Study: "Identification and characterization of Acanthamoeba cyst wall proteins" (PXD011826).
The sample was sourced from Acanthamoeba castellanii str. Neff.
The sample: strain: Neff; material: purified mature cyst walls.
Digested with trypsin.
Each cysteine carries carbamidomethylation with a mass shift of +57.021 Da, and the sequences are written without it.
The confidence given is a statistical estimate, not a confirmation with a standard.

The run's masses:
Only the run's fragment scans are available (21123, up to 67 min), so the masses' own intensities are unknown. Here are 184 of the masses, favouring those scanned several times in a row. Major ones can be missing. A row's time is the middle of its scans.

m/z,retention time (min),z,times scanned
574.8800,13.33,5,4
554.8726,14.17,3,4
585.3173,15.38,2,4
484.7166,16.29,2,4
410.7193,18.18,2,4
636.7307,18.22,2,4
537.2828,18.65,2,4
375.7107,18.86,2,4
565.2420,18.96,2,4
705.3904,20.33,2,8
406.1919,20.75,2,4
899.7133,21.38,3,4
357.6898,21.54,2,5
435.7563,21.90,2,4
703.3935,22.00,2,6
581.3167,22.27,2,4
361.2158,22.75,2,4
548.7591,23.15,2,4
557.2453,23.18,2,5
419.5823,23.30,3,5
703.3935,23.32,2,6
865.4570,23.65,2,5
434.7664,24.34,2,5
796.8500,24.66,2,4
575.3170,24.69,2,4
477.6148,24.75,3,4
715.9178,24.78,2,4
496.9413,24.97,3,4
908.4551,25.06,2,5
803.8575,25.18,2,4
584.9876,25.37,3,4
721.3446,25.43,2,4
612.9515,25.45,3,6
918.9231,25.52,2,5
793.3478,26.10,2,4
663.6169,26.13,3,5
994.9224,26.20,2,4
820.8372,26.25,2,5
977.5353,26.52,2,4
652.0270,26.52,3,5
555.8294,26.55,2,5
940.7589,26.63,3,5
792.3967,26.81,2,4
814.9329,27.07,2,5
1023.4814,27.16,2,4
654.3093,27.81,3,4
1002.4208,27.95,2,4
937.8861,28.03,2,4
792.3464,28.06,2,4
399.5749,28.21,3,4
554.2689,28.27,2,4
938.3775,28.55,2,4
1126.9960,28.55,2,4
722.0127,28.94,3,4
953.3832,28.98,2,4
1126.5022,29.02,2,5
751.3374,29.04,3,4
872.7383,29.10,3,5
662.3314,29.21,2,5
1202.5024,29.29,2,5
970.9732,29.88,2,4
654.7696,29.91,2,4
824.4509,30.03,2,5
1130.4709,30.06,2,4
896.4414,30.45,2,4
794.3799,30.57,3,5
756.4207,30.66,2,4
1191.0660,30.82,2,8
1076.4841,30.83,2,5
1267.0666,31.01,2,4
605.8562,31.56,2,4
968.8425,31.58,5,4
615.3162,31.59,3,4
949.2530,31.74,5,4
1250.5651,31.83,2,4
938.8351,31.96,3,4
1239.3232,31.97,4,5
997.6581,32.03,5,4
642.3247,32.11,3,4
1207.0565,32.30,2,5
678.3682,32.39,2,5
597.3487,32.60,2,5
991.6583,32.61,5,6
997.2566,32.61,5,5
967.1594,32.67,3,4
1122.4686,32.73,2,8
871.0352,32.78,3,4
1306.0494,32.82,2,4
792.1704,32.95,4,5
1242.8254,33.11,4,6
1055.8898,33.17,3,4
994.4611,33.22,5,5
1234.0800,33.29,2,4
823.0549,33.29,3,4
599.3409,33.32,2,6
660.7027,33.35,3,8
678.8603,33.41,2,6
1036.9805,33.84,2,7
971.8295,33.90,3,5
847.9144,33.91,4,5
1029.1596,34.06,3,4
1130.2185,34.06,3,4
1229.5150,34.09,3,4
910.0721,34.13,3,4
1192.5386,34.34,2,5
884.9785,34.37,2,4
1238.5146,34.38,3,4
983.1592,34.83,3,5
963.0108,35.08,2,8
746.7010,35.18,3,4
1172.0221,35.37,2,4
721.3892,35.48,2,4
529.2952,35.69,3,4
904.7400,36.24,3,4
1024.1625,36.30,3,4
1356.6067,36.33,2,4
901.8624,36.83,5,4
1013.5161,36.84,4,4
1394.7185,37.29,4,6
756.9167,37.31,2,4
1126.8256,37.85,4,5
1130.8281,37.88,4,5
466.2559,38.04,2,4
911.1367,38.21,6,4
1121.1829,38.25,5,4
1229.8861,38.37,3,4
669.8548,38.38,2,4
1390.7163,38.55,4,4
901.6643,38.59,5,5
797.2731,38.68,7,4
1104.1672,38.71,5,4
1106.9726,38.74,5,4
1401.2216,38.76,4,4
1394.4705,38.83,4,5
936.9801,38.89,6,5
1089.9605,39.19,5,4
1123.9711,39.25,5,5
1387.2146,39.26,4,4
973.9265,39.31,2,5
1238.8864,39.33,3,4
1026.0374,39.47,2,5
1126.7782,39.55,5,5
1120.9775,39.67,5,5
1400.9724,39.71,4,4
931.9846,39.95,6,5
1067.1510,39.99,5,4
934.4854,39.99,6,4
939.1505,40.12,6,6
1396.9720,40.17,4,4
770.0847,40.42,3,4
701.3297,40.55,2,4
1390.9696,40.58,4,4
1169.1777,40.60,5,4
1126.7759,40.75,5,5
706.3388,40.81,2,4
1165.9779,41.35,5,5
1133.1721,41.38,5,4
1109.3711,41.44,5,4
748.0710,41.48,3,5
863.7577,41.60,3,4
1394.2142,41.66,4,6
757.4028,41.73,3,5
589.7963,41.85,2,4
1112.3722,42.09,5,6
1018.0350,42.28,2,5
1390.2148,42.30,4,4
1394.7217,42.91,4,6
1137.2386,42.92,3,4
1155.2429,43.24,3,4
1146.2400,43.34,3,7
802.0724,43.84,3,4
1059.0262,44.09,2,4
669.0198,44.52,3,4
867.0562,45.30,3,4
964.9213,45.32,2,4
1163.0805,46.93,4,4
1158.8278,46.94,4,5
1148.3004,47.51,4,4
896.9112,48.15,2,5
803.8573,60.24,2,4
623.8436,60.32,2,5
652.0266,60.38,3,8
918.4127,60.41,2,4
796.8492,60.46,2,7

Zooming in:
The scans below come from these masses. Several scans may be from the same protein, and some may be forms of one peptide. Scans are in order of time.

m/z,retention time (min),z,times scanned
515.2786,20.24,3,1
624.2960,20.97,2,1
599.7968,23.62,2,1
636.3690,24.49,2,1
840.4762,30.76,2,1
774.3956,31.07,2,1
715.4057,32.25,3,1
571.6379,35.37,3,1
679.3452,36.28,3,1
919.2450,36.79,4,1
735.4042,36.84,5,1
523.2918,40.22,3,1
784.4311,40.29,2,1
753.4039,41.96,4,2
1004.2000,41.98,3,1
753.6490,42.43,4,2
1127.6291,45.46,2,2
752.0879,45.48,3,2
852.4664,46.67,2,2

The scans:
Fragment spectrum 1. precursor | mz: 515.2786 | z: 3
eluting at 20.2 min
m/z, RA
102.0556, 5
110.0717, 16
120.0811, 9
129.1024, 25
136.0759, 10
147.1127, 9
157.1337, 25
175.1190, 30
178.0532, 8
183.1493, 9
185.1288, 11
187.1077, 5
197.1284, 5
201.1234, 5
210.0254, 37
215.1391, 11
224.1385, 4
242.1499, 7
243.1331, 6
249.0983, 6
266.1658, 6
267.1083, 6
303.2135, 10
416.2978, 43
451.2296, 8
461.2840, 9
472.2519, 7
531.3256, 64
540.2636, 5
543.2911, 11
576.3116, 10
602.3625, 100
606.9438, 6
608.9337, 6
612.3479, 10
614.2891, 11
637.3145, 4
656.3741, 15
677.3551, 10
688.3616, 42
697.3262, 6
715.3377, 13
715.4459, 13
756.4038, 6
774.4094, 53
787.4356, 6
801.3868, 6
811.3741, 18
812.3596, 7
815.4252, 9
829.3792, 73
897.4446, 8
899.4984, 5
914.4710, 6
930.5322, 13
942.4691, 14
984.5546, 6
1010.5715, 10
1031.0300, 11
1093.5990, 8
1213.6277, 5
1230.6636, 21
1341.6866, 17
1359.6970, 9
Matches:
  ALEHYTNIADIKR, 0.99
Protein: Clathrin heavy chain (ACA1_167070, L8H0U7)
What each peak is: imm E = 102.0556 | imm H = 110.0717 | imm Y = 136.0759 | a2 = 157.1337 | y1 = 175.1190 | b2 = 185.1288 | int. LE-CO = 215.1391 | int. LE = 243.1331 | int. EH-H2O = 249.0983 | y4^2+ = 266.1658 | int. EH = 267.1083 | y2 = 303.2135 | y3 = 416.2978 | b4 = 451.2296 | y4 = 531.3256 | y5 = 602.3625 | b5 = 614.2891 | b6-H2O = 697.3262 | b6 = 715.3377 | y6 = 715.4459 | a7 = 801.3868 | b7-H2O = 811.3741 | b7-NH3 = 812.3596 | b7 = 829.3792 | a8 = 914.4710 | y8 = 930.5322 | b8 = 942.4691 | y9 = 1093.5990 | y10-NH3 = 1213.6277 | y10 = 1230.6636 | y11-H2O = 1341.6866 | y11 = 1359.6970

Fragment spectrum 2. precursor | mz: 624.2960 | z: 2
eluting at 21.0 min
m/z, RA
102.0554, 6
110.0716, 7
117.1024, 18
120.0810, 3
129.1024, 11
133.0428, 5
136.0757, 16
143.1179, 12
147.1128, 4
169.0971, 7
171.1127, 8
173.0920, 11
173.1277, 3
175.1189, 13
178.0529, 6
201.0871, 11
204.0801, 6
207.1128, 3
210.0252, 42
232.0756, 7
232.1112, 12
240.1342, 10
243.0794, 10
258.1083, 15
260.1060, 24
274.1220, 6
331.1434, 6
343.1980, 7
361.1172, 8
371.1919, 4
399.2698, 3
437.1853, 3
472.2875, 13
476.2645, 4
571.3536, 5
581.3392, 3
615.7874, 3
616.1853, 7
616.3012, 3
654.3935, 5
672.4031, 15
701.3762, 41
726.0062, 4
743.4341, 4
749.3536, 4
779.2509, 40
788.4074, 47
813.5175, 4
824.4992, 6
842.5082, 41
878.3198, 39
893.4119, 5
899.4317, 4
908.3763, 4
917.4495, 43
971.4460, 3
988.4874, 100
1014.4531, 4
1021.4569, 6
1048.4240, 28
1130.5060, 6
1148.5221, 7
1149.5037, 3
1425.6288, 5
Matches:
  VCAESPQGMLR, 0.99
Protein: Clathrin heavy chain (ACA1_167070, L8H0U7)
What each peak is: imm E = 102.0554 | imm C(cam) = 133.0428 | y1 = 175.1189 | a2 = 232.1112 | b2 = 260.1060 | b3 = 331.1434 | int. CAE = 361.1172 | y4 = 476.2645 | parent-NH3^2+ = 615.7874 | y6 = 701.3762 | y7 = 788.4074 | y8-H2O = 899.4317 | y8 = 917.4495 | y9 = 988.4874 | y10-H2O = 1130.5060 | y10 = 1148.5221

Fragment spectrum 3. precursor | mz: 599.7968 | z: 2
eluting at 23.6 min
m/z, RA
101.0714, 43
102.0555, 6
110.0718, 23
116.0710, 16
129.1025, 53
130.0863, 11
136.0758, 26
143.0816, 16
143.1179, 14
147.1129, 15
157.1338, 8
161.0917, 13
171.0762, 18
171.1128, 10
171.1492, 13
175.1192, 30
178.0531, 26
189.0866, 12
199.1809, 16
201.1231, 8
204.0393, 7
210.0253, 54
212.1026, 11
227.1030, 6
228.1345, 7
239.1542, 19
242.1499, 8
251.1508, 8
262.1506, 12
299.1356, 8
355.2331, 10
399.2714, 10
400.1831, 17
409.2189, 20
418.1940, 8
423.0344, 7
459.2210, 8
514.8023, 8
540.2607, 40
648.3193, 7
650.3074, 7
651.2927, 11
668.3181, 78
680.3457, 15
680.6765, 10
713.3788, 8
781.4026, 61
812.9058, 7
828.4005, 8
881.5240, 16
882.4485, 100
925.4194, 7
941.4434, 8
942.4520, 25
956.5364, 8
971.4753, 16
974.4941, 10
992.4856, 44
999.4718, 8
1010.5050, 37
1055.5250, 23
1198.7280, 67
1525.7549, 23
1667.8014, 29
Matches:
  STQTIQMFSR, 0.99
Protein: Clathrin heavy chain (ACA1_167070, L8H0U7)
What each peak is: imm Q = 101.0714 | a2 = 161.0917 | b2-H2O = 171.0762 | y1 = 175.1192 | b2 = 189.0866 | int. IQ = 242.1499 | y2 = 262.1506 | b3-H2O = 299.1356 | b4-H2O = 400.1831 | y3 = 409.2189 | b4 = 418.1940 | y4 = 540.2607 | y5-H2O = 650.3074 | y5-NH3 = 651.2927 | y5 = 668.3181 | y6 = 781.4026 | y7 = 882.4485 | y8 = 1010.5050

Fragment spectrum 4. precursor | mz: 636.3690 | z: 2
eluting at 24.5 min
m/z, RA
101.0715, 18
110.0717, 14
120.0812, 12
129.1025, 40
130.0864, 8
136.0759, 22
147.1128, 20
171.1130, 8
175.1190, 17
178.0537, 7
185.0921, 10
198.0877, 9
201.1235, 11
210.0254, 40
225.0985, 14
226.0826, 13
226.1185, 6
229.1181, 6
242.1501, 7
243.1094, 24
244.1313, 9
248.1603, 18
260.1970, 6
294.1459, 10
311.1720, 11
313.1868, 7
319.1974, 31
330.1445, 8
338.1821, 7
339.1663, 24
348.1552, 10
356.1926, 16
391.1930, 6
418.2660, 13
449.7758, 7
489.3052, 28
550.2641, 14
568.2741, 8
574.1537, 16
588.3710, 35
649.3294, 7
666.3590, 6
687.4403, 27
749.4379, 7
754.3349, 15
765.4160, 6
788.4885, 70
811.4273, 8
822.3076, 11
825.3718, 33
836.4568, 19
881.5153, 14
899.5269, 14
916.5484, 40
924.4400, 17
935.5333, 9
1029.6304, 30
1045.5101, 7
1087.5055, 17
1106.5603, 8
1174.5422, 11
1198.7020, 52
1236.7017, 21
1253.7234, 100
Matches:
  QNLQTVVAVATK, 0.99
Protein: Clathrin heavy chain (ACA1_167070, L8H0U7)
What each peak is: a1 = 101.0715 | y1-H2O = 129.1025 | y1-NH3 = 130.0864 | y1 = 147.1128 | int. VA = 171.1130 | int. TV = 201.1235 | b2-H2O = 225.0985 | b2-NH3 = 226.0826 | int. LQ = 242.1501 | b2 = 243.1094 | y2 = 248.1603 | y3 = 319.1974 | b3-H2O = 338.1821 | b3-NH3 = 339.1663 | b3 = 356.1926 | y4 = 418.2660 | y9-H2O^2+ = 449.7758 | y5 = 489.3052 | b5-NH3 = 568.2741 | y6 = 588.3710 | b6-H2O = 666.3590 | y7 = 687.4403 | y8 = 788.4885 | b8-H2O = 836.4568 | y9-NH3 = 899.5269 | y9 = 916.5484 | b9-H2O = 935.5333 | y10 = 1029.6304

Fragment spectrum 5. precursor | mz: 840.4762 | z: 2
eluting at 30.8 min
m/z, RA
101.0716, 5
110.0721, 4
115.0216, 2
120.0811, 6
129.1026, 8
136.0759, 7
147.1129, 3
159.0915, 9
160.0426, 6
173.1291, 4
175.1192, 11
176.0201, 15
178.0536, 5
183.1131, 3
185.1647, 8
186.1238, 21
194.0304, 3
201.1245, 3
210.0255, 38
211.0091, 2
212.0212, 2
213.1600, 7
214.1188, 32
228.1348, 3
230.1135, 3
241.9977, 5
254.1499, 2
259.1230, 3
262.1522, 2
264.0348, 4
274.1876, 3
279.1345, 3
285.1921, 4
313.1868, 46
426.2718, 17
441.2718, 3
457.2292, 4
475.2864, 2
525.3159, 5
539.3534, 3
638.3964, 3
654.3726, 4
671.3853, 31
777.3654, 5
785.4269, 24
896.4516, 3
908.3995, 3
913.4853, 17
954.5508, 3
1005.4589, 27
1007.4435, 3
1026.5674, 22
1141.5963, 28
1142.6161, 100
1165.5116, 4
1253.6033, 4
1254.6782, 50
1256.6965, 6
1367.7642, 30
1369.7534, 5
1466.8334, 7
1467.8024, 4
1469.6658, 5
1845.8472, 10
Matches:
  NVVIIDLQNPSNVVR, 0.99
Protein: Clathrin heavy chain (ACA1_167070, L8H0U7)
What each peak is: imm Q = 101.0716 | y1 = 175.1192 | int. VI-CO = 185.1647 | a2 = 186.1238 | int. VI = 213.1600 | b2 = 214.1188 | y2 = 274.1876 | a3 = 285.1921 | b3 = 313.1868 | b4 = 426.2718 | int. VIID = 441.2718 | b5 = 539.3534 | y6 = 671.3853 | y7 = 785.4269 | y8-NH3 = 896.4516 | y8 = 913.4853 | y9 = 1026.5674 | y10 = 1141.5963 | y11 = 1254.6782 | y12 = 1367.7642 | y13 = 1466.8334

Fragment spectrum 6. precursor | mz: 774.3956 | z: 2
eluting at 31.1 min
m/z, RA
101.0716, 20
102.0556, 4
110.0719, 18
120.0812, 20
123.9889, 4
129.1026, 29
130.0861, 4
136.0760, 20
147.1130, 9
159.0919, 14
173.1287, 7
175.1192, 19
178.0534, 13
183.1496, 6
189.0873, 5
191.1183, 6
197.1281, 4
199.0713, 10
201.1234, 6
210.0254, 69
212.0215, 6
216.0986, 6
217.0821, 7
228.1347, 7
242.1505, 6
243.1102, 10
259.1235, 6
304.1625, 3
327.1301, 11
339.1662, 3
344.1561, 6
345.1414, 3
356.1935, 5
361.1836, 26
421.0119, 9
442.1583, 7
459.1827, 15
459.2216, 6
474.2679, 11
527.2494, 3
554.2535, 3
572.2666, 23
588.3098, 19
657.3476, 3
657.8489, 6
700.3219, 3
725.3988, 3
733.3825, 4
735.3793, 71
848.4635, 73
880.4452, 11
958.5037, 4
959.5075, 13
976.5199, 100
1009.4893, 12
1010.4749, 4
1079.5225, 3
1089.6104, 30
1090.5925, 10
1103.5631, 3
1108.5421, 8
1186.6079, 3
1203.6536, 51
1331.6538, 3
Matches:
  DTQNLQIFNIGER, 0.99
Protein: Clathrin heavy chain (ACA1_167070, L8H0U7)
What each peak is: imm Q = 101.0716 | imm E = 102.0556 | imm F = 120.0812 | y1 = 175.1192 | a2 = 189.0873 | b2-H2O = 199.0713 | b2 = 217.0821 | int. NL = 228.1347 | int. LQ = 242.1505 | int. QN = 243.1102 | y2 = 304.1625 | b3-H2O = 327.1301 | y3-NH3 = 344.1561 | b3 = 345.1414 | int. QNL = 356.1935 | y3 = 361.1836 | b4-NH3 = 442.1583 | b4 = 459.1827 | y4 = 474.2679 | b5-H2O = 554.2535 | b5 = 572.2666 | y5 = 588.3098 | y11-H2O^2+ = 657.3476 | y11-NH3^2+ = 657.8489 | b6 = 700.3219 | y6 = 735.3793 | y7 = 848.4635 | y8-H2O = 958.5037 | y8 = 976.5199 | y9 = 1089.6104 | y10 = 1203.6536

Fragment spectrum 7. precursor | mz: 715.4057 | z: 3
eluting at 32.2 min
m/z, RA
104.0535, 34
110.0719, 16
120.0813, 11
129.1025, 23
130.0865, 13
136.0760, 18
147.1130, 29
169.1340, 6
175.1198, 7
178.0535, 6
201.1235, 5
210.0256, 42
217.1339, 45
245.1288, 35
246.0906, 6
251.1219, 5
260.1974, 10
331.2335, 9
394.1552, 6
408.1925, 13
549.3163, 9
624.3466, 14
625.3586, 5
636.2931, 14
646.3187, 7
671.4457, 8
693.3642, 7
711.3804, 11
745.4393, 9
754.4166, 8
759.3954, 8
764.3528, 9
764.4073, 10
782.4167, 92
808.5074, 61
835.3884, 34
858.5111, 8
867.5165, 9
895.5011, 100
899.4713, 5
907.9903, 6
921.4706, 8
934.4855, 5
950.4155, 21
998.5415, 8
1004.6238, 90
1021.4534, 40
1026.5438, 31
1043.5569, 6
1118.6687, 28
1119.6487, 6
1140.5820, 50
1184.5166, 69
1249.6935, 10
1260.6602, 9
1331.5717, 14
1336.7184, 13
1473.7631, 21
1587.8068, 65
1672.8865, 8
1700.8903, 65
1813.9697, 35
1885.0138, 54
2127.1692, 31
Matches:
  RPIAADSALMNPVHNILALK, 0.99
Protein: Clathrin heavy chain (ACA1_167070, L8H0U7)
What each peak is: imm M = 104.0535 | imm H = 110.0719 | y1-H2O = 129.1025 | y1-NH3 = 130.0865 | y1 = 147.1130 | b3-H2O^2+ = 175.1198 | int. MN = 246.0906 | y2 = 260.1974 | y3 = 331.2335 | b6 = 624.3466 | y11^2+ = 625.3586 | y6 = 671.4457 | b7-H2O = 693.3642 | b7 = 711.3804 | a8 = 754.4166 | b8-H2O = 764.4073 | b8 = 782.4167 | y7 = 808.5074 | b9 = 895.5011 | a10 = 998.5415 | y9 = 1004.6238 | b10 = 1026.5438 | y10 = 1118.6687 | b11 = 1140.5820 | b14 = 1473.7631 | b15 = 1587.8068 | a16 = 1672.8865 | b16 = 1700.8903 | b17 = 1813.9697 | b18 = 1885.0138

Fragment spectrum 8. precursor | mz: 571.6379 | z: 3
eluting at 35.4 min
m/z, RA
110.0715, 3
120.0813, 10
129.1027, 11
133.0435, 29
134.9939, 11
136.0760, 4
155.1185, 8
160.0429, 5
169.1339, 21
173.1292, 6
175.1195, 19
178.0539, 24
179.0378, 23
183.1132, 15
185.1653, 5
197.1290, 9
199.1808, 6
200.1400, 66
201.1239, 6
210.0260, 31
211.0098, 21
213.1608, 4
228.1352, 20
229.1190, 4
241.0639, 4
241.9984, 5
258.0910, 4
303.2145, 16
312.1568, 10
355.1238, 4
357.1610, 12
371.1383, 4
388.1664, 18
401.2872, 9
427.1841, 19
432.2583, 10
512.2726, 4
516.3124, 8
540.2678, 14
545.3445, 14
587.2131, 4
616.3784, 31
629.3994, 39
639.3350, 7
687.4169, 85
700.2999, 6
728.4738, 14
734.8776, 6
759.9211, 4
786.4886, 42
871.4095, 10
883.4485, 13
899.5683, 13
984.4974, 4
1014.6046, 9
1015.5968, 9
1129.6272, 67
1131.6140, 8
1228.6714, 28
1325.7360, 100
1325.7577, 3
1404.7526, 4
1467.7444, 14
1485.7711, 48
Matches:
  NLCPVDDLVAAIEKR, 0.99
Protein: Clathrin heavy chain (ACA1_167070, L8H0U7)
What each peak is: imm C(cam) = 133.0435 | int. PV-CO = 169.1339 | y1 = 175.1195 | int. LV-CO = 185.1653 | int. PV = 197.1290 | a2 = 200.1400 | int. DL-CO = 201.1239 | int. LV = 213.1608 | b2 = 228.1352 | int. DL = 229.1190 | int. CP = 258.0910 | y2 = 303.2145 | int. PVD = 312.1568 | int. CPV = 357.1610 | b3-NH3 = 371.1383 | b3 = 388.1664 | int. PVDD = 427.1841 | y3 = 432.2583 | int. PVDDL = 540.2678 | y4 = 545.3445 | y5 = 616.3784 | int. PVDDLV = 639.3350 | y6 = 687.4169 | y13-NH3^2+ = 734.8776 | y7 = 786.4886 | y8 = 899.5683 | y9 = 1014.6046 | y10 = 1129.6272 | y12 = 1325.7360 | y13 = 1485.7711

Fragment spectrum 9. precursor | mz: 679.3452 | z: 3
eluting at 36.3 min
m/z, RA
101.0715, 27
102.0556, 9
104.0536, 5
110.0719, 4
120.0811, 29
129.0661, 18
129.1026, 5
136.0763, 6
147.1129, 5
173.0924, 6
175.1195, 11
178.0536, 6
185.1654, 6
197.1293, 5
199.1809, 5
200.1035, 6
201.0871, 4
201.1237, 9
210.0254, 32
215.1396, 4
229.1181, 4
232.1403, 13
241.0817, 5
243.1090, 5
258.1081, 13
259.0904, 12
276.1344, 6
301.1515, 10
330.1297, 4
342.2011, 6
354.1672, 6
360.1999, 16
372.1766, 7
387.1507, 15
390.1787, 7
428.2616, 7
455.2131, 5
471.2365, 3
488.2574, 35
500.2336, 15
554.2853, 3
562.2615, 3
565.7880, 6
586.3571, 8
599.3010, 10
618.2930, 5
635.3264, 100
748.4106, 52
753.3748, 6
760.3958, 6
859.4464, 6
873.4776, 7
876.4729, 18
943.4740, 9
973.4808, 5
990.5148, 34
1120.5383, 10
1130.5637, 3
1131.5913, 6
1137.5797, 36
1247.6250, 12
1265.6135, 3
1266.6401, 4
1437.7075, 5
Matches:
  GAEELVTAQFNQLFQQGR, 0.99
Protein: Clathrin heavy chain (ACA1_167070, L8H0U7)
What each peak is: a2 = 101.0715 | imm E = 102.0556 | imm F = 120.0811 | b2 = 129.0661 | int. TA = 173.0924 | y1 = 175.1195 | int. AQ = 200.1035 | int. AE = 201.0871 | int. VT = 201.1237 | y2 = 232.1403 | int. EE-H2O = 241.0817 | int. NQ = 243.1090 | b3 = 258.1081 | int. EE = 259.0904 | int. QF = 276.1344 | int. TAQ = 301.1515 | int. AEE = 330.1297 | int. ELV = 342.2011 | int. EEL-H2O = 354.1672 | y3 = 360.1999 | int. EEL = 372.1766 | b4 = 387.1507 | int. QFN = 390.1787 | y4-NH3 = 471.2365 | y4 = 488.2574 | b5 = 500.2336 | b6 = 599.3010 | y5-NH3 = 618.2930 | y5 = 635.3264 | y6 = 748.4106 | b8-H2O = 753.3748 | y13-NH3^2+ = 760.3958 | y7-NH3 = 859.4464 | y7 = 876.4729 | y8-NH3 = 973.4808 | y8 = 990.5148 | y9-NH3 = 1120.5383 | y9 = 1137.5797 | y12 = 1437.7075

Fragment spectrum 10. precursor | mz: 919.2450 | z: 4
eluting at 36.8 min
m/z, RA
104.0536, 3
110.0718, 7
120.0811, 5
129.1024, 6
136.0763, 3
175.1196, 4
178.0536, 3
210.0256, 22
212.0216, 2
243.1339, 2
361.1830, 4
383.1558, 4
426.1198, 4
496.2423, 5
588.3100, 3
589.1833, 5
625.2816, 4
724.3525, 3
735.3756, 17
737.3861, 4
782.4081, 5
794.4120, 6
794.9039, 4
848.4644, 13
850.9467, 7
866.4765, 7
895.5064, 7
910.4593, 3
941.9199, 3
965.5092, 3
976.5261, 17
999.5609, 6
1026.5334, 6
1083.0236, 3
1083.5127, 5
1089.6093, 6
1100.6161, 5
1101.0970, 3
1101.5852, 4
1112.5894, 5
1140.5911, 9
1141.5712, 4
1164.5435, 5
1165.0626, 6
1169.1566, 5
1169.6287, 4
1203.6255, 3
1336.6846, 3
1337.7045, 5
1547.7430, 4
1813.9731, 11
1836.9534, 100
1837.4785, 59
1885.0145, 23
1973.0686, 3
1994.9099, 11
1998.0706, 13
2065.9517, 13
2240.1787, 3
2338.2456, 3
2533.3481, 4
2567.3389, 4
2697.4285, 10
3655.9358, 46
Against scan 7, the neutral mass is about 1529.76 Da heavier. Recurring here: that scan's b8, b9, b10, b11, b17 and b18. Shifted by that mass: that scan's y7 to 2338.2456 (y20 here).
Matches:
  RPIAADSALMNPVHNILALKDTQN(deam)LQIFNIGER, 0.50
  RPIAADSALMNPVHNILALKDTQNLQIFNIGER picked at isotope +1, 0.25
  RPIAADSALMNPVHNILALKDTQ(deam)NLQIFNIGER, 0.15
Deamidation and a 13C precursor both add about 1 Da.
Protein: Clathrin heavy chain (ACA1_167070, L8H0U7)
What each peak is, taking the likeliest candidate: imm M = 104.0536 | imm H = 110.0718 | imm F = 120.0811 | y1 = 175.1196 | y3 = 361.1830 | y5 = 588.3100 | y6 = 735.3756 | b14^2+ = 737.3861 | b8 = 782.4081 | b15^2+ = 794.4120 | y7 = 848.4644 | b16^2+ = 850.9467 | b9 = 895.5064 | y8 = 976.5261 | b19^2+ = 999.5609 | b10 = 1026.5334 | y9 = 1089.6093 | y19^2+ = 1101.0970 | b21-NH3^2+ = 1112.5894 | b11 = 1140.5911 | y20^2+ = 1169.6287 | b13 = 1336.6846 | b17 = 1813.9731 | parent^2+ = 1837.4785 | b18 = 1885.0145 | b19 = 1998.0706 | y20 = 2338.2456 | b24-H2O = 2567.3389

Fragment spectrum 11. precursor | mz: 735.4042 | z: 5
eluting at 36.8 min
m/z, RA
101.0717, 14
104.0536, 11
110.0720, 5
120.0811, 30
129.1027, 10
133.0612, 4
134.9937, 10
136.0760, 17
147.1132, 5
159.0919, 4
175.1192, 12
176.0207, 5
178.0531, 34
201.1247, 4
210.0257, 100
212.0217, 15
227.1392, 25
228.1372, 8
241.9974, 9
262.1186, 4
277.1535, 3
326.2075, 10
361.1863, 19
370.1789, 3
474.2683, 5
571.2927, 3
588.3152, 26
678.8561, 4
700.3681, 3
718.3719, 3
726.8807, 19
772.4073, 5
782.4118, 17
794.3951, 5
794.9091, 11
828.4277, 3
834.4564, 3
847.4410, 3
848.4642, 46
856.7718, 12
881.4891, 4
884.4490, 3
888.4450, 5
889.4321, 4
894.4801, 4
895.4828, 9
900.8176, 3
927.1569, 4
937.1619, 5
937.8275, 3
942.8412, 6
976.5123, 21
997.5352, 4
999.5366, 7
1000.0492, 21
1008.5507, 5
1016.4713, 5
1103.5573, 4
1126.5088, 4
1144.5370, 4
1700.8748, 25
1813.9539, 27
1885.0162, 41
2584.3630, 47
Relative to scan 7, the neutral mass is about 1528.79 Da heavier. The peaks in common include scan 7's b8, b9, b16, b17 and b18.
Matches:
  RPIAADSALMNPVHNILALKDTQNLQIFNIGER, 0.90
Protein: Clathrin heavy chain (ACA1_167070, L8H0U7)
What each peak is: imm Q = 101.0717 | imm M = 104.0536 | imm H = 110.0720 | imm F = 120.0811 | y1 = 175.1192 | int. FN = 262.1186 | y3 = 361.1863 | y4 = 474.2683 | y5-NH3 = 571.2927 | y5 = 588.3152 | b8 = 782.4118 | b15^2+ = 794.3951 | y7 = 848.4642 | b9 = 895.4828 | y8 = 976.5123 | b19^2+ = 999.5366 | b16 = 1700.8748 | b17 = 1813.9539 | b18 = 1885.0162 | b24 = 2584.3630

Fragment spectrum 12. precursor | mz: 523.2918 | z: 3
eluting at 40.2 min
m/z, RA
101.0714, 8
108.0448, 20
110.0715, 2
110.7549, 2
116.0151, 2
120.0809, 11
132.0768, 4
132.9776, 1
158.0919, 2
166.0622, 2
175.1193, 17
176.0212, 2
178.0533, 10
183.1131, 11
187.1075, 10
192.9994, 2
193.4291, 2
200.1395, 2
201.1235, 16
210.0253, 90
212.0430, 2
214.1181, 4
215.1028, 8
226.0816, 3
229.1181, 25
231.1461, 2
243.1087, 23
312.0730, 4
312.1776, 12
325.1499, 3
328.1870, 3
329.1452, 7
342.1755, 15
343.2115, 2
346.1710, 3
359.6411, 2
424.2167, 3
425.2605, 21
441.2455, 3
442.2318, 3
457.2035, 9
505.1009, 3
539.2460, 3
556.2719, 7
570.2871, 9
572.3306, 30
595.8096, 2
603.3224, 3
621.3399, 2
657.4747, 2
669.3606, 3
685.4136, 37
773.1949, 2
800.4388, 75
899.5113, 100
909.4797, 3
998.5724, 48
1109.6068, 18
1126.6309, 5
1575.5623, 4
Matches:
  IDVNQVVDLFLHR, 0.99
Protein: Clathrin heavy chain (ACA1_167070, L8H0U7)
What each peak is: imm Q = 101.0714 | imm H = 110.0715 | imm F = 120.0809 | y1-NH3 = 158.0919 | y1 = 175.1193 | int. DV-CO = 187.1075 | a2 = 201.1235 | int. VN = 214.1181 | int. DV = 215.1028 | b2 = 229.1181 | int. NQ = 243.1087 | y2 = 312.1776 | b3 = 328.1870 | int. DVN = 329.1452 | int. VNQ = 342.1755 | y5^2+ = 343.2115 | b4-H2O = 424.2167 | y3 = 425.2605 | y7-H2O^2+ = 441.2455 | b4 = 442.2318 | int. DVNQ = 457.2035 | b5 = 570.2871 | y4 = 572.3306 | b6 = 669.3606 | y5 = 685.4136 | y6 = 800.4388 | y7 = 899.5113 | y8 = 998.5724 | y9-NH3 = 1109.6068 | y9 = 1126.6309

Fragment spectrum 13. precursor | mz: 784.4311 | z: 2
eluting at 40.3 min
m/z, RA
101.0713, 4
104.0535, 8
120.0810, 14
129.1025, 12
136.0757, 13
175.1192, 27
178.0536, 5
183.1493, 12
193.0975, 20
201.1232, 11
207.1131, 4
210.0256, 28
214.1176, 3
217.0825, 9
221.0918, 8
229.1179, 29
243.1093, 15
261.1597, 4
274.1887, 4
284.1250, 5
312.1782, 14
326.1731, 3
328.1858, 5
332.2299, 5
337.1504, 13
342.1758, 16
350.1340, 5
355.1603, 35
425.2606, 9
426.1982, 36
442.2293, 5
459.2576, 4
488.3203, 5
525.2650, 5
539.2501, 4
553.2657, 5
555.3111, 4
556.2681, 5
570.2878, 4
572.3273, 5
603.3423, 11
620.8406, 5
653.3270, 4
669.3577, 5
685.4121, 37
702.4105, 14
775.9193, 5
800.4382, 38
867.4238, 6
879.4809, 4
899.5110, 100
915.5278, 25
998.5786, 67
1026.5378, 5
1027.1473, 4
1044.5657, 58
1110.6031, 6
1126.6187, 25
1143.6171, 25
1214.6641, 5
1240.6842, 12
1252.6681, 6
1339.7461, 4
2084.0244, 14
Same neutral mass as scan 12, at another charge and at about the same time. Recurring here: that scan's y2, y3, y4, y5, y6, y7, y8 and y9.
Matches:
  IDVNQVVDLFLHR, 0.99
Protein: Clathrin heavy chain (ACA1_167070, L8H0U7)
What each peak is: imm Q = 101.0713 | imm F = 120.0810 | y1 = 175.1192 | a2 = 201.1232 | int. VN = 214.1176 | b2 = 229.1179 | int. NQ = 243.1093 | int. LF = 261.1597 | y2 = 312.1782 | b3 = 328.1858 | int. VNQ = 342.1758 | y3 = 425.2606 | b4 = 442.2293 | b5-NH3 = 553.2657 | y4-NH3 = 555.3111 | b5 = 570.2878 | y4 = 572.3273 | y10^2+ = 620.8406 | b6 = 669.3577 | y5 = 685.4121 | parent-NH3^2+ = 775.9193 | y6 = 800.4382 | y7 = 899.5110 | y8 = 998.5786 | y9 = 1126.6187 | b10 = 1143.6171 | y10 = 1240.6842 | y11 = 1339.7461

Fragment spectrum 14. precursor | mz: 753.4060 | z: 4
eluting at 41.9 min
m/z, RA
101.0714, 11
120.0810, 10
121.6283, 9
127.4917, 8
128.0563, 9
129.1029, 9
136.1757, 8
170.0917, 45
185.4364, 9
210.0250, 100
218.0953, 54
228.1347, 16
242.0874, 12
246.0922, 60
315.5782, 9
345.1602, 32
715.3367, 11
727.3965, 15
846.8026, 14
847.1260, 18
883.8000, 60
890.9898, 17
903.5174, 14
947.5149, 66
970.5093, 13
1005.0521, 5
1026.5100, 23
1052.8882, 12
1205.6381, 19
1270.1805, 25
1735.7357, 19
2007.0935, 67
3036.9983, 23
Matches:
  NMVQETTSLLLDVLKGNKPEEGPLQTR, 0.90
Protein: Clathrin heavy chain (ACA1_167070, L8H0U7)
What each peak is: imm Q = 101.0714 | a2 = 218.0953 | int. VQ = 228.1347 | b2 = 246.0922 | b3 = 345.1602 | y13^2+ = 727.3965 | y23^3+ = 846.8026 | y16^2+ = 890.9898 | y17^2+ = 947.5149 | y9 = 1026.5100 | y18 = 2007.0935

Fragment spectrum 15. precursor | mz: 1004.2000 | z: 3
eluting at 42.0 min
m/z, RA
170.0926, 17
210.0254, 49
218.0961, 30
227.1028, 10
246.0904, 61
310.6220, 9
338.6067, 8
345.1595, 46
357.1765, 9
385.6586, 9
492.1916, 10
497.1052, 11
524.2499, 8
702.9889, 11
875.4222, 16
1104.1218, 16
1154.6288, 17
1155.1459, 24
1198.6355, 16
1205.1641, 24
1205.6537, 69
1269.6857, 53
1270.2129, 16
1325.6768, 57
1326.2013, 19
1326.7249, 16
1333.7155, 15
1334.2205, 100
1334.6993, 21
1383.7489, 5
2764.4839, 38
Matches:
  NMVQETTSLLLDVLKGNKPEEGPLQTR, 0.90
Protein: Clathrin heavy chain (ACA1_167070, L8H0U7)
What each peak is: a2 = 218.0961 | b2 = 246.0904 | b3 = 345.1595 | int. VQE = 357.1765 | y20^2+ = 1104.1218 | y10 = 1154.6288 | y22^2+ = 1205.1641 | y23^2+ = 1269.6857 | y12 = 1325.6768 | y24^2+ = 1333.7155

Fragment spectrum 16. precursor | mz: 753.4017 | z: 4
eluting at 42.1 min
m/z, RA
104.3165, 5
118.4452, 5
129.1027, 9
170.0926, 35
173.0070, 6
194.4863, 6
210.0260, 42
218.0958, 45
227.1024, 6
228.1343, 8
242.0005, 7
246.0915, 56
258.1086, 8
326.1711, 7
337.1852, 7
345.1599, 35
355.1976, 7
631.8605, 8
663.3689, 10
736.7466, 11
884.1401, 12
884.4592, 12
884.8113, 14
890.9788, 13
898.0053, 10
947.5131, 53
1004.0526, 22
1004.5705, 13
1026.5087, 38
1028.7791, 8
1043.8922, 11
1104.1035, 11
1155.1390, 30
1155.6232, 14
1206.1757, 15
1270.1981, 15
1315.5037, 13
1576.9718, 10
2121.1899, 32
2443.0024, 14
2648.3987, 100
The same neutral mass as scan 15, at another charge and at about the same time. Recurring here: scan 15's b2, b3 and y20^2+.
Matches:
  NMVQETTSLLLDVLKGNKPEEGPLQTR, 0.90
Protein: Clathrin heavy chain (ACA1_167070, L8H0U7)
What each peak is: a2 = 218.0958 | int. PE = 227.1024 | b2 = 246.0915 | b3 = 345.1599 | y16^2+ = 890.9788 | y17^2+ = 947.5131 | y18^2+ = 1004.0526 | y9 = 1026.5087 | y20^2+ = 1104.1035 | y24-H2O = 2648.3987

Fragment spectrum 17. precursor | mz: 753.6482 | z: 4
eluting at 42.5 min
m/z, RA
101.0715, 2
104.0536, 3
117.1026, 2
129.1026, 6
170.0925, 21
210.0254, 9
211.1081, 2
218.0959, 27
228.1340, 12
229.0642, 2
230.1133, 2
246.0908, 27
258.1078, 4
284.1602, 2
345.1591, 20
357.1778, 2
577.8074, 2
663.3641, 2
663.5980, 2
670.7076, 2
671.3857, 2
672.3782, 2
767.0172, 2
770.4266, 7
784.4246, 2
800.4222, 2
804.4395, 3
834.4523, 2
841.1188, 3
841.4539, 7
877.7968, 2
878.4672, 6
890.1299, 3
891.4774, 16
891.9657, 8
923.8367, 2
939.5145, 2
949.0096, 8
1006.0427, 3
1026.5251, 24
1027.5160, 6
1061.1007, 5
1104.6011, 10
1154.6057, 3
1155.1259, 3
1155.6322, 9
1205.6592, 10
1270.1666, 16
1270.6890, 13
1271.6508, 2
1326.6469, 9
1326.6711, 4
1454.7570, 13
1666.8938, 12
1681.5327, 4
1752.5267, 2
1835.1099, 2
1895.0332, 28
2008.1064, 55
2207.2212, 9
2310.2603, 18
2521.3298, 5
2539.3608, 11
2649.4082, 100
Against scan 14, this peptide measures about 0.97 Da heavier. Shared peaks include scan 14's b2, b3 and y9. Moved by the same mass, divided by the ion's charge: scan 14's y16^2+ to 891.4774.
Matches:
  NMVQETTSLLLDVLKGN(deam)KPEEGPLQTR, 0.95
Protein: Clathrin heavy chain (ACA1_167070, L8H0U7)
What each peak is: imm Q = 101.0715 | imm M = 104.0536 | a2 = 218.0959 | int. VQ = 228.1340 | b2-NH3 = 229.0642 | int. QT = 230.1133 | b2 = 246.0908 | int. QE = 258.1078 | b3 = 345.1591 | int. VQE = 357.1778 | y10^2+ = 577.8074 | y6 = 671.3857 | y21^3+ = 770.4266 | y14^2+ = 784.4246 | y7 = 800.4222 | b15-H2O^2+ = 834.4523 | y16^2+ = 891.4774 | y17-NH3^2+ = 939.5145 | y9 = 1026.5251 | y19^2+ = 1061.1007 | y20^2+ = 1104.6011 | y10 = 1154.6057 | y21^2+ = 1155.1259 | y22^2+ = 1205.6592 | y23^2+ = 1270.1666 | y12 = 1326.6711 | y13 = 1454.7570 | y15 = 1666.8938 | y17 = 1895.0332 | y18 = 2008.1064 | y23-H2O = 2521.3298 | y23 = 2539.3608 | y24-H2O = 2649.4082

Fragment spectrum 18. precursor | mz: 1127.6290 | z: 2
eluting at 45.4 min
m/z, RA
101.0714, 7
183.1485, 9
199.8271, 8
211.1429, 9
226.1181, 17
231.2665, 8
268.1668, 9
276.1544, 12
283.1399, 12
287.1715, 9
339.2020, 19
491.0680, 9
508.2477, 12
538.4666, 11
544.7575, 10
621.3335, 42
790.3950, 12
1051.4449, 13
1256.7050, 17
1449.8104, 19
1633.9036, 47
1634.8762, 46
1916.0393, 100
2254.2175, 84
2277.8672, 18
Matches:
  LPGAPGQPSPLLQYFSVLLEK, 0.90
Protein: Clathrin heavy chain (ACA1_167070, L8H0U7)
What each peak is: imm Q = 101.0714 | a2 = 183.1485 | b2 = 211.1429 | int. QP = 226.1181 | b3 = 268.1668 | y2 = 276.1544 | int. PGQ = 283.1399 | b4 = 339.2020 | int. PGAPGQ = 508.2477 | b7 = 621.3335 | b13 = 1256.7050 | y12 = 1449.8104 | y14 = 1633.9036 | y17 = 1916.0393

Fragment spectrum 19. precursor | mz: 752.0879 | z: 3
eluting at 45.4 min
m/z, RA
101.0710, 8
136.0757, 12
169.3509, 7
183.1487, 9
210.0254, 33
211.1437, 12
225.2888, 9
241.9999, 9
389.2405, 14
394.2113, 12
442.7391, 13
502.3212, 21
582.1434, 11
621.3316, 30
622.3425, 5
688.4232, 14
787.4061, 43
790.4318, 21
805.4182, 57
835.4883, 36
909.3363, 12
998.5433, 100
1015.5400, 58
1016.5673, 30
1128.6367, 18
Matches:
  LPGAPGQPSPLLQYFSVLLEK, 0.98
Protein: Clathrin heavy chain (ACA1_167070, L8H0U7)
What each peak is: imm Q = 101.0710 | imm Y = 136.0757 | a2 = 183.1487 | b2 = 211.1437 | y3 = 389.2405 | y4 = 502.3212 | b7 = 621.3316 | y6 = 688.4232 | b9-H2O = 787.4061 | b9 = 805.4182 | y7 = 835.4883 | y8 = 998.5433 | b11 = 1015.5400 | b12 = 1128.6367

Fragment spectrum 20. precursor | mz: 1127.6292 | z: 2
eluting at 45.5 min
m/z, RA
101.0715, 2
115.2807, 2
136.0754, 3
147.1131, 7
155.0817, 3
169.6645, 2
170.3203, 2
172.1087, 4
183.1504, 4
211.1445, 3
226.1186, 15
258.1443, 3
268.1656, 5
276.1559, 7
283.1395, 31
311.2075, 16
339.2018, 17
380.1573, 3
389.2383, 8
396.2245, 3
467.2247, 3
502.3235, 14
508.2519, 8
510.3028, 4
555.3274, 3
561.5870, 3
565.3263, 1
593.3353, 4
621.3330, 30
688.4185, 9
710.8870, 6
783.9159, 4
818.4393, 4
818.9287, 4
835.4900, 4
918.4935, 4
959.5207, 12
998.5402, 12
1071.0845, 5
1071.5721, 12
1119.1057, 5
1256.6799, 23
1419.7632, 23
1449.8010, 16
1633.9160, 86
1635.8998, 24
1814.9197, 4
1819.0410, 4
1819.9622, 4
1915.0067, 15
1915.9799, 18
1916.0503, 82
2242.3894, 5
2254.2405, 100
The same precursor as scan 18 and at about the same time. Shared peaks include that scan's b2, b3, b4, b7, y2, y14 and y17.
Matches:
  LPGAPGQPSPLLQYFSVLLEK, 0.99
Protein: Clathrin heavy chain (ACA1_167070, L8H0U7)
What each peak is: imm Q = 101.0715 | imm Y = 136.0754 | y1 = 147.1131 | int. PG = 155.0817 | a2 = 183.1504 | b2 = 211.1445 | int. QP = 226.1186 | y2-H2O = 258.1443 | b3 = 268.1656 | y2 = 276.1559 | int. PGQ = 283.1395 | a4 = 311.2075 | b4 = 339.2018 | y3 = 389.2383 | int. PGQPS = 467.2247 | y4 = 502.3235 | int. PGAPGQ = 508.2519 | a7 = 593.3353 | b7 = 621.3330 | y6 = 688.4185 | y7 = 835.4900 | y8 = 998.5402 | y20^2+ = 1071.0845 | parent-NH3^2+ = 1119.1057 | b14 = 1419.7632 | y14 = 1633.9160 | y17 = 1916.0503 | parent = 2254.2405

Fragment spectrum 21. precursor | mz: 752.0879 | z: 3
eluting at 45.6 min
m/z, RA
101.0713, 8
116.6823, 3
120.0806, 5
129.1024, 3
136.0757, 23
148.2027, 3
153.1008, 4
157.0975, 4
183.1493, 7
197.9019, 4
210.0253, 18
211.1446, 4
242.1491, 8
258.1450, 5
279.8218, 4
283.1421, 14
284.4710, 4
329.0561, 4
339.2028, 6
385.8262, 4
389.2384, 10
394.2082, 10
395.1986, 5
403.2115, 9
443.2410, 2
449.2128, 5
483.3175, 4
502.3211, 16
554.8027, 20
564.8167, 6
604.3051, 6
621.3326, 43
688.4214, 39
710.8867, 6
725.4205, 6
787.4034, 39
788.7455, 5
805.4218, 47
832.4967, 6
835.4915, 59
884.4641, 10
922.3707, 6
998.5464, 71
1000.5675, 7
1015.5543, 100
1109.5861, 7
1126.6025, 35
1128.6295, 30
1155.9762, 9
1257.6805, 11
Same precursor as scan 19 and at about the same time. Recurring here: that scan's b9, b11, b12, y3, y4, y6, y7 and y8.
Matches:
  LPGAPGQPSPLLQYFSVLLEK, 0.95
Protein: Clathrin heavy chain (ACA1_167070, L8H0U7)
What each peak is: imm Q = 101.0713 | imm F = 120.0806 | y1-H2O = 129.1024 | imm Y = 136.0757 | a2 = 183.1493 | b2 = 211.1446 | int. LQ = 242.1491 | y2-H2O = 258.1450 | b4 = 339.2028 | y3 = 389.2384 | y4 = 502.3211 | y9-H2O^2+ = 554.8027 | b7-NH3 = 604.3051 | b7 = 621.3326 | y6 = 688.4214 | y12^2+ = 725.4205 | b9-H2O = 787.4034 | b9 = 805.4218 | y7 = 835.4915 | b10-H2O = 884.4641 | y8 = 998.5464 | b11 = 1015.5543 | y9-NH3 = 1109.5861 | y9 = 1126.6025 | b12 = 1128.6295

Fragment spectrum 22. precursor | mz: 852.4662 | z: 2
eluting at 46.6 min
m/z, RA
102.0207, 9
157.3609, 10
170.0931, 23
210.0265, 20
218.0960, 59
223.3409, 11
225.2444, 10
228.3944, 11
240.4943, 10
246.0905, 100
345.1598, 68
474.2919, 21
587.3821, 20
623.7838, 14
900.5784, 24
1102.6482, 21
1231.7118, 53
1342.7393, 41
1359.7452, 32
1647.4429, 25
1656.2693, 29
Compared with scan 17, the neutral mass is about 1307.65 Da lighter. Recurring here: scan 17's b2 and b3. Moved by the same mass: that scan's y17 to 587.3821 (y5 here), y23 to 1231.7118 (y11 here).
Matches:
  NMVQETTSLLLDVLK, 0.90
Protein: Clathrin heavy chain (ACA1_167070, L8H0U7)
What each peak is: a2 = 218.0960 | b2 = 246.0905 | b3 = 345.1598 | y4 = 474.2919 | y5 = 587.3821 | y8 = 900.5784 | y11 = 1231.7118 | y12-NH3 = 1342.7393

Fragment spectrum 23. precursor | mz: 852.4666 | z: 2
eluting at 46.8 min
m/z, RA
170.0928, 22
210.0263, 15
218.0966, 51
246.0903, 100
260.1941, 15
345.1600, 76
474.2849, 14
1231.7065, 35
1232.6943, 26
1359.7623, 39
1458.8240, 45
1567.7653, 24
The same precursor as scan 22 and at about the same time. The peaks in common include scan 22's b2, b3, y4 and y11.
Matches:
  NMVQETTSLLLDVLK, 0.90
Protein: Clathrin heavy chain (ACA1_167070, L8H0U7)
What each peak is: a2 = 218.0966 | b2 = 246.0903 | y2 = 260.1941 | b3 = 345.1600 | y4 = 474.2849 | y11 = 1231.7065 | y12 = 1359.7623 | y13 = 1458.8240

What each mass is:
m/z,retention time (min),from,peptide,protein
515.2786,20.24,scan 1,ALEHYTNIADIKR,Clathrin heavy chain (L8H0U7)
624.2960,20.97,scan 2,VCAESPQGMLR,Clathrin heavy chain (L8H0U7)
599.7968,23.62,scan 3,STQTIQMFSR,Clathrin heavy chain (L8H0U7)
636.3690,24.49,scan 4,QNLQTVVAVATK,Clathrin heavy chain (L8H0U7)
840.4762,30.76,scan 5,NVVIIDLQNPSNVVR,Clathrin heavy chain (L8H0U7)
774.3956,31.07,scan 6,DTQNLQIFNIGER,Clathrin heavy chain (L8H0U7)
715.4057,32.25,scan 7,RPIAADSALMNPVHNILALK,Clathrin heavy chain (L8H0U7)
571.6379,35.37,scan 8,NLCPVDDLVAAIEKR,Clathrin heavy chain (L8H0U7)
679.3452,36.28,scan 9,GAEELVTAQFNQLFQQGR,Clathrin heavy chain (L8H0U7)
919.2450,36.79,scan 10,RPIAADSALMNPVHNILALKDTQN(deam)LQIFNIGER (uncertain),Clathrin heavy chain (L8H0U7)
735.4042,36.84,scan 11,RPIAADSALMNPVHNILALKDTQNLQIFNIGER,Clathrin heavy chain (L8H0U7)
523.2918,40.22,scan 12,IDVNQVVDLFLHR,Clathrin heavy chain (L8H0U7)
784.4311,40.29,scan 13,IDVNQVVDLFLHR,Clathrin heavy chain (L8H0U7)
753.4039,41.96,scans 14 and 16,NMVQETTSLLLDVLKGNKPEEGPLQTR,Clathrin heavy chain (L8H0U7)
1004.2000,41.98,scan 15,NMVQETTSLLLDVLKGNKPEEGPLQTR,Clathrin heavy chain (L8H0U7)
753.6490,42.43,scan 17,NMVQETTSLLLDVLKGN(deam)KPEEGPLQTR,Clathrin heavy chain (L8H0U7)
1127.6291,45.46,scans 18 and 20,LPGAPGQPSPLLQYFSVLLEK,Clathrin heavy chain (L8H0U7)
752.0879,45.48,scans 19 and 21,LPGAPGQPSPLLQYFSVLLEK,Clathrin heavy chain (L8H0U7)
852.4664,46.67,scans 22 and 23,NMVQETTSLLLDVLK,Clathrin heavy chain (L8H0U7)

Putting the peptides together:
- Scans 1, 2, 3, 4, 5, 6, 7, 8, 9, 10, 11, 12, 13, 14, 15, 16, 17, 18, 19, 20, 21, 22 and 23: 14 peptides of Clathrin heavy chain (ACA1_167070, L8H0U7). These scans cover residues 48-95, 357-374, 381-422, 543-582, 625-637, 676-687 and 837-851 of its 1716 residues.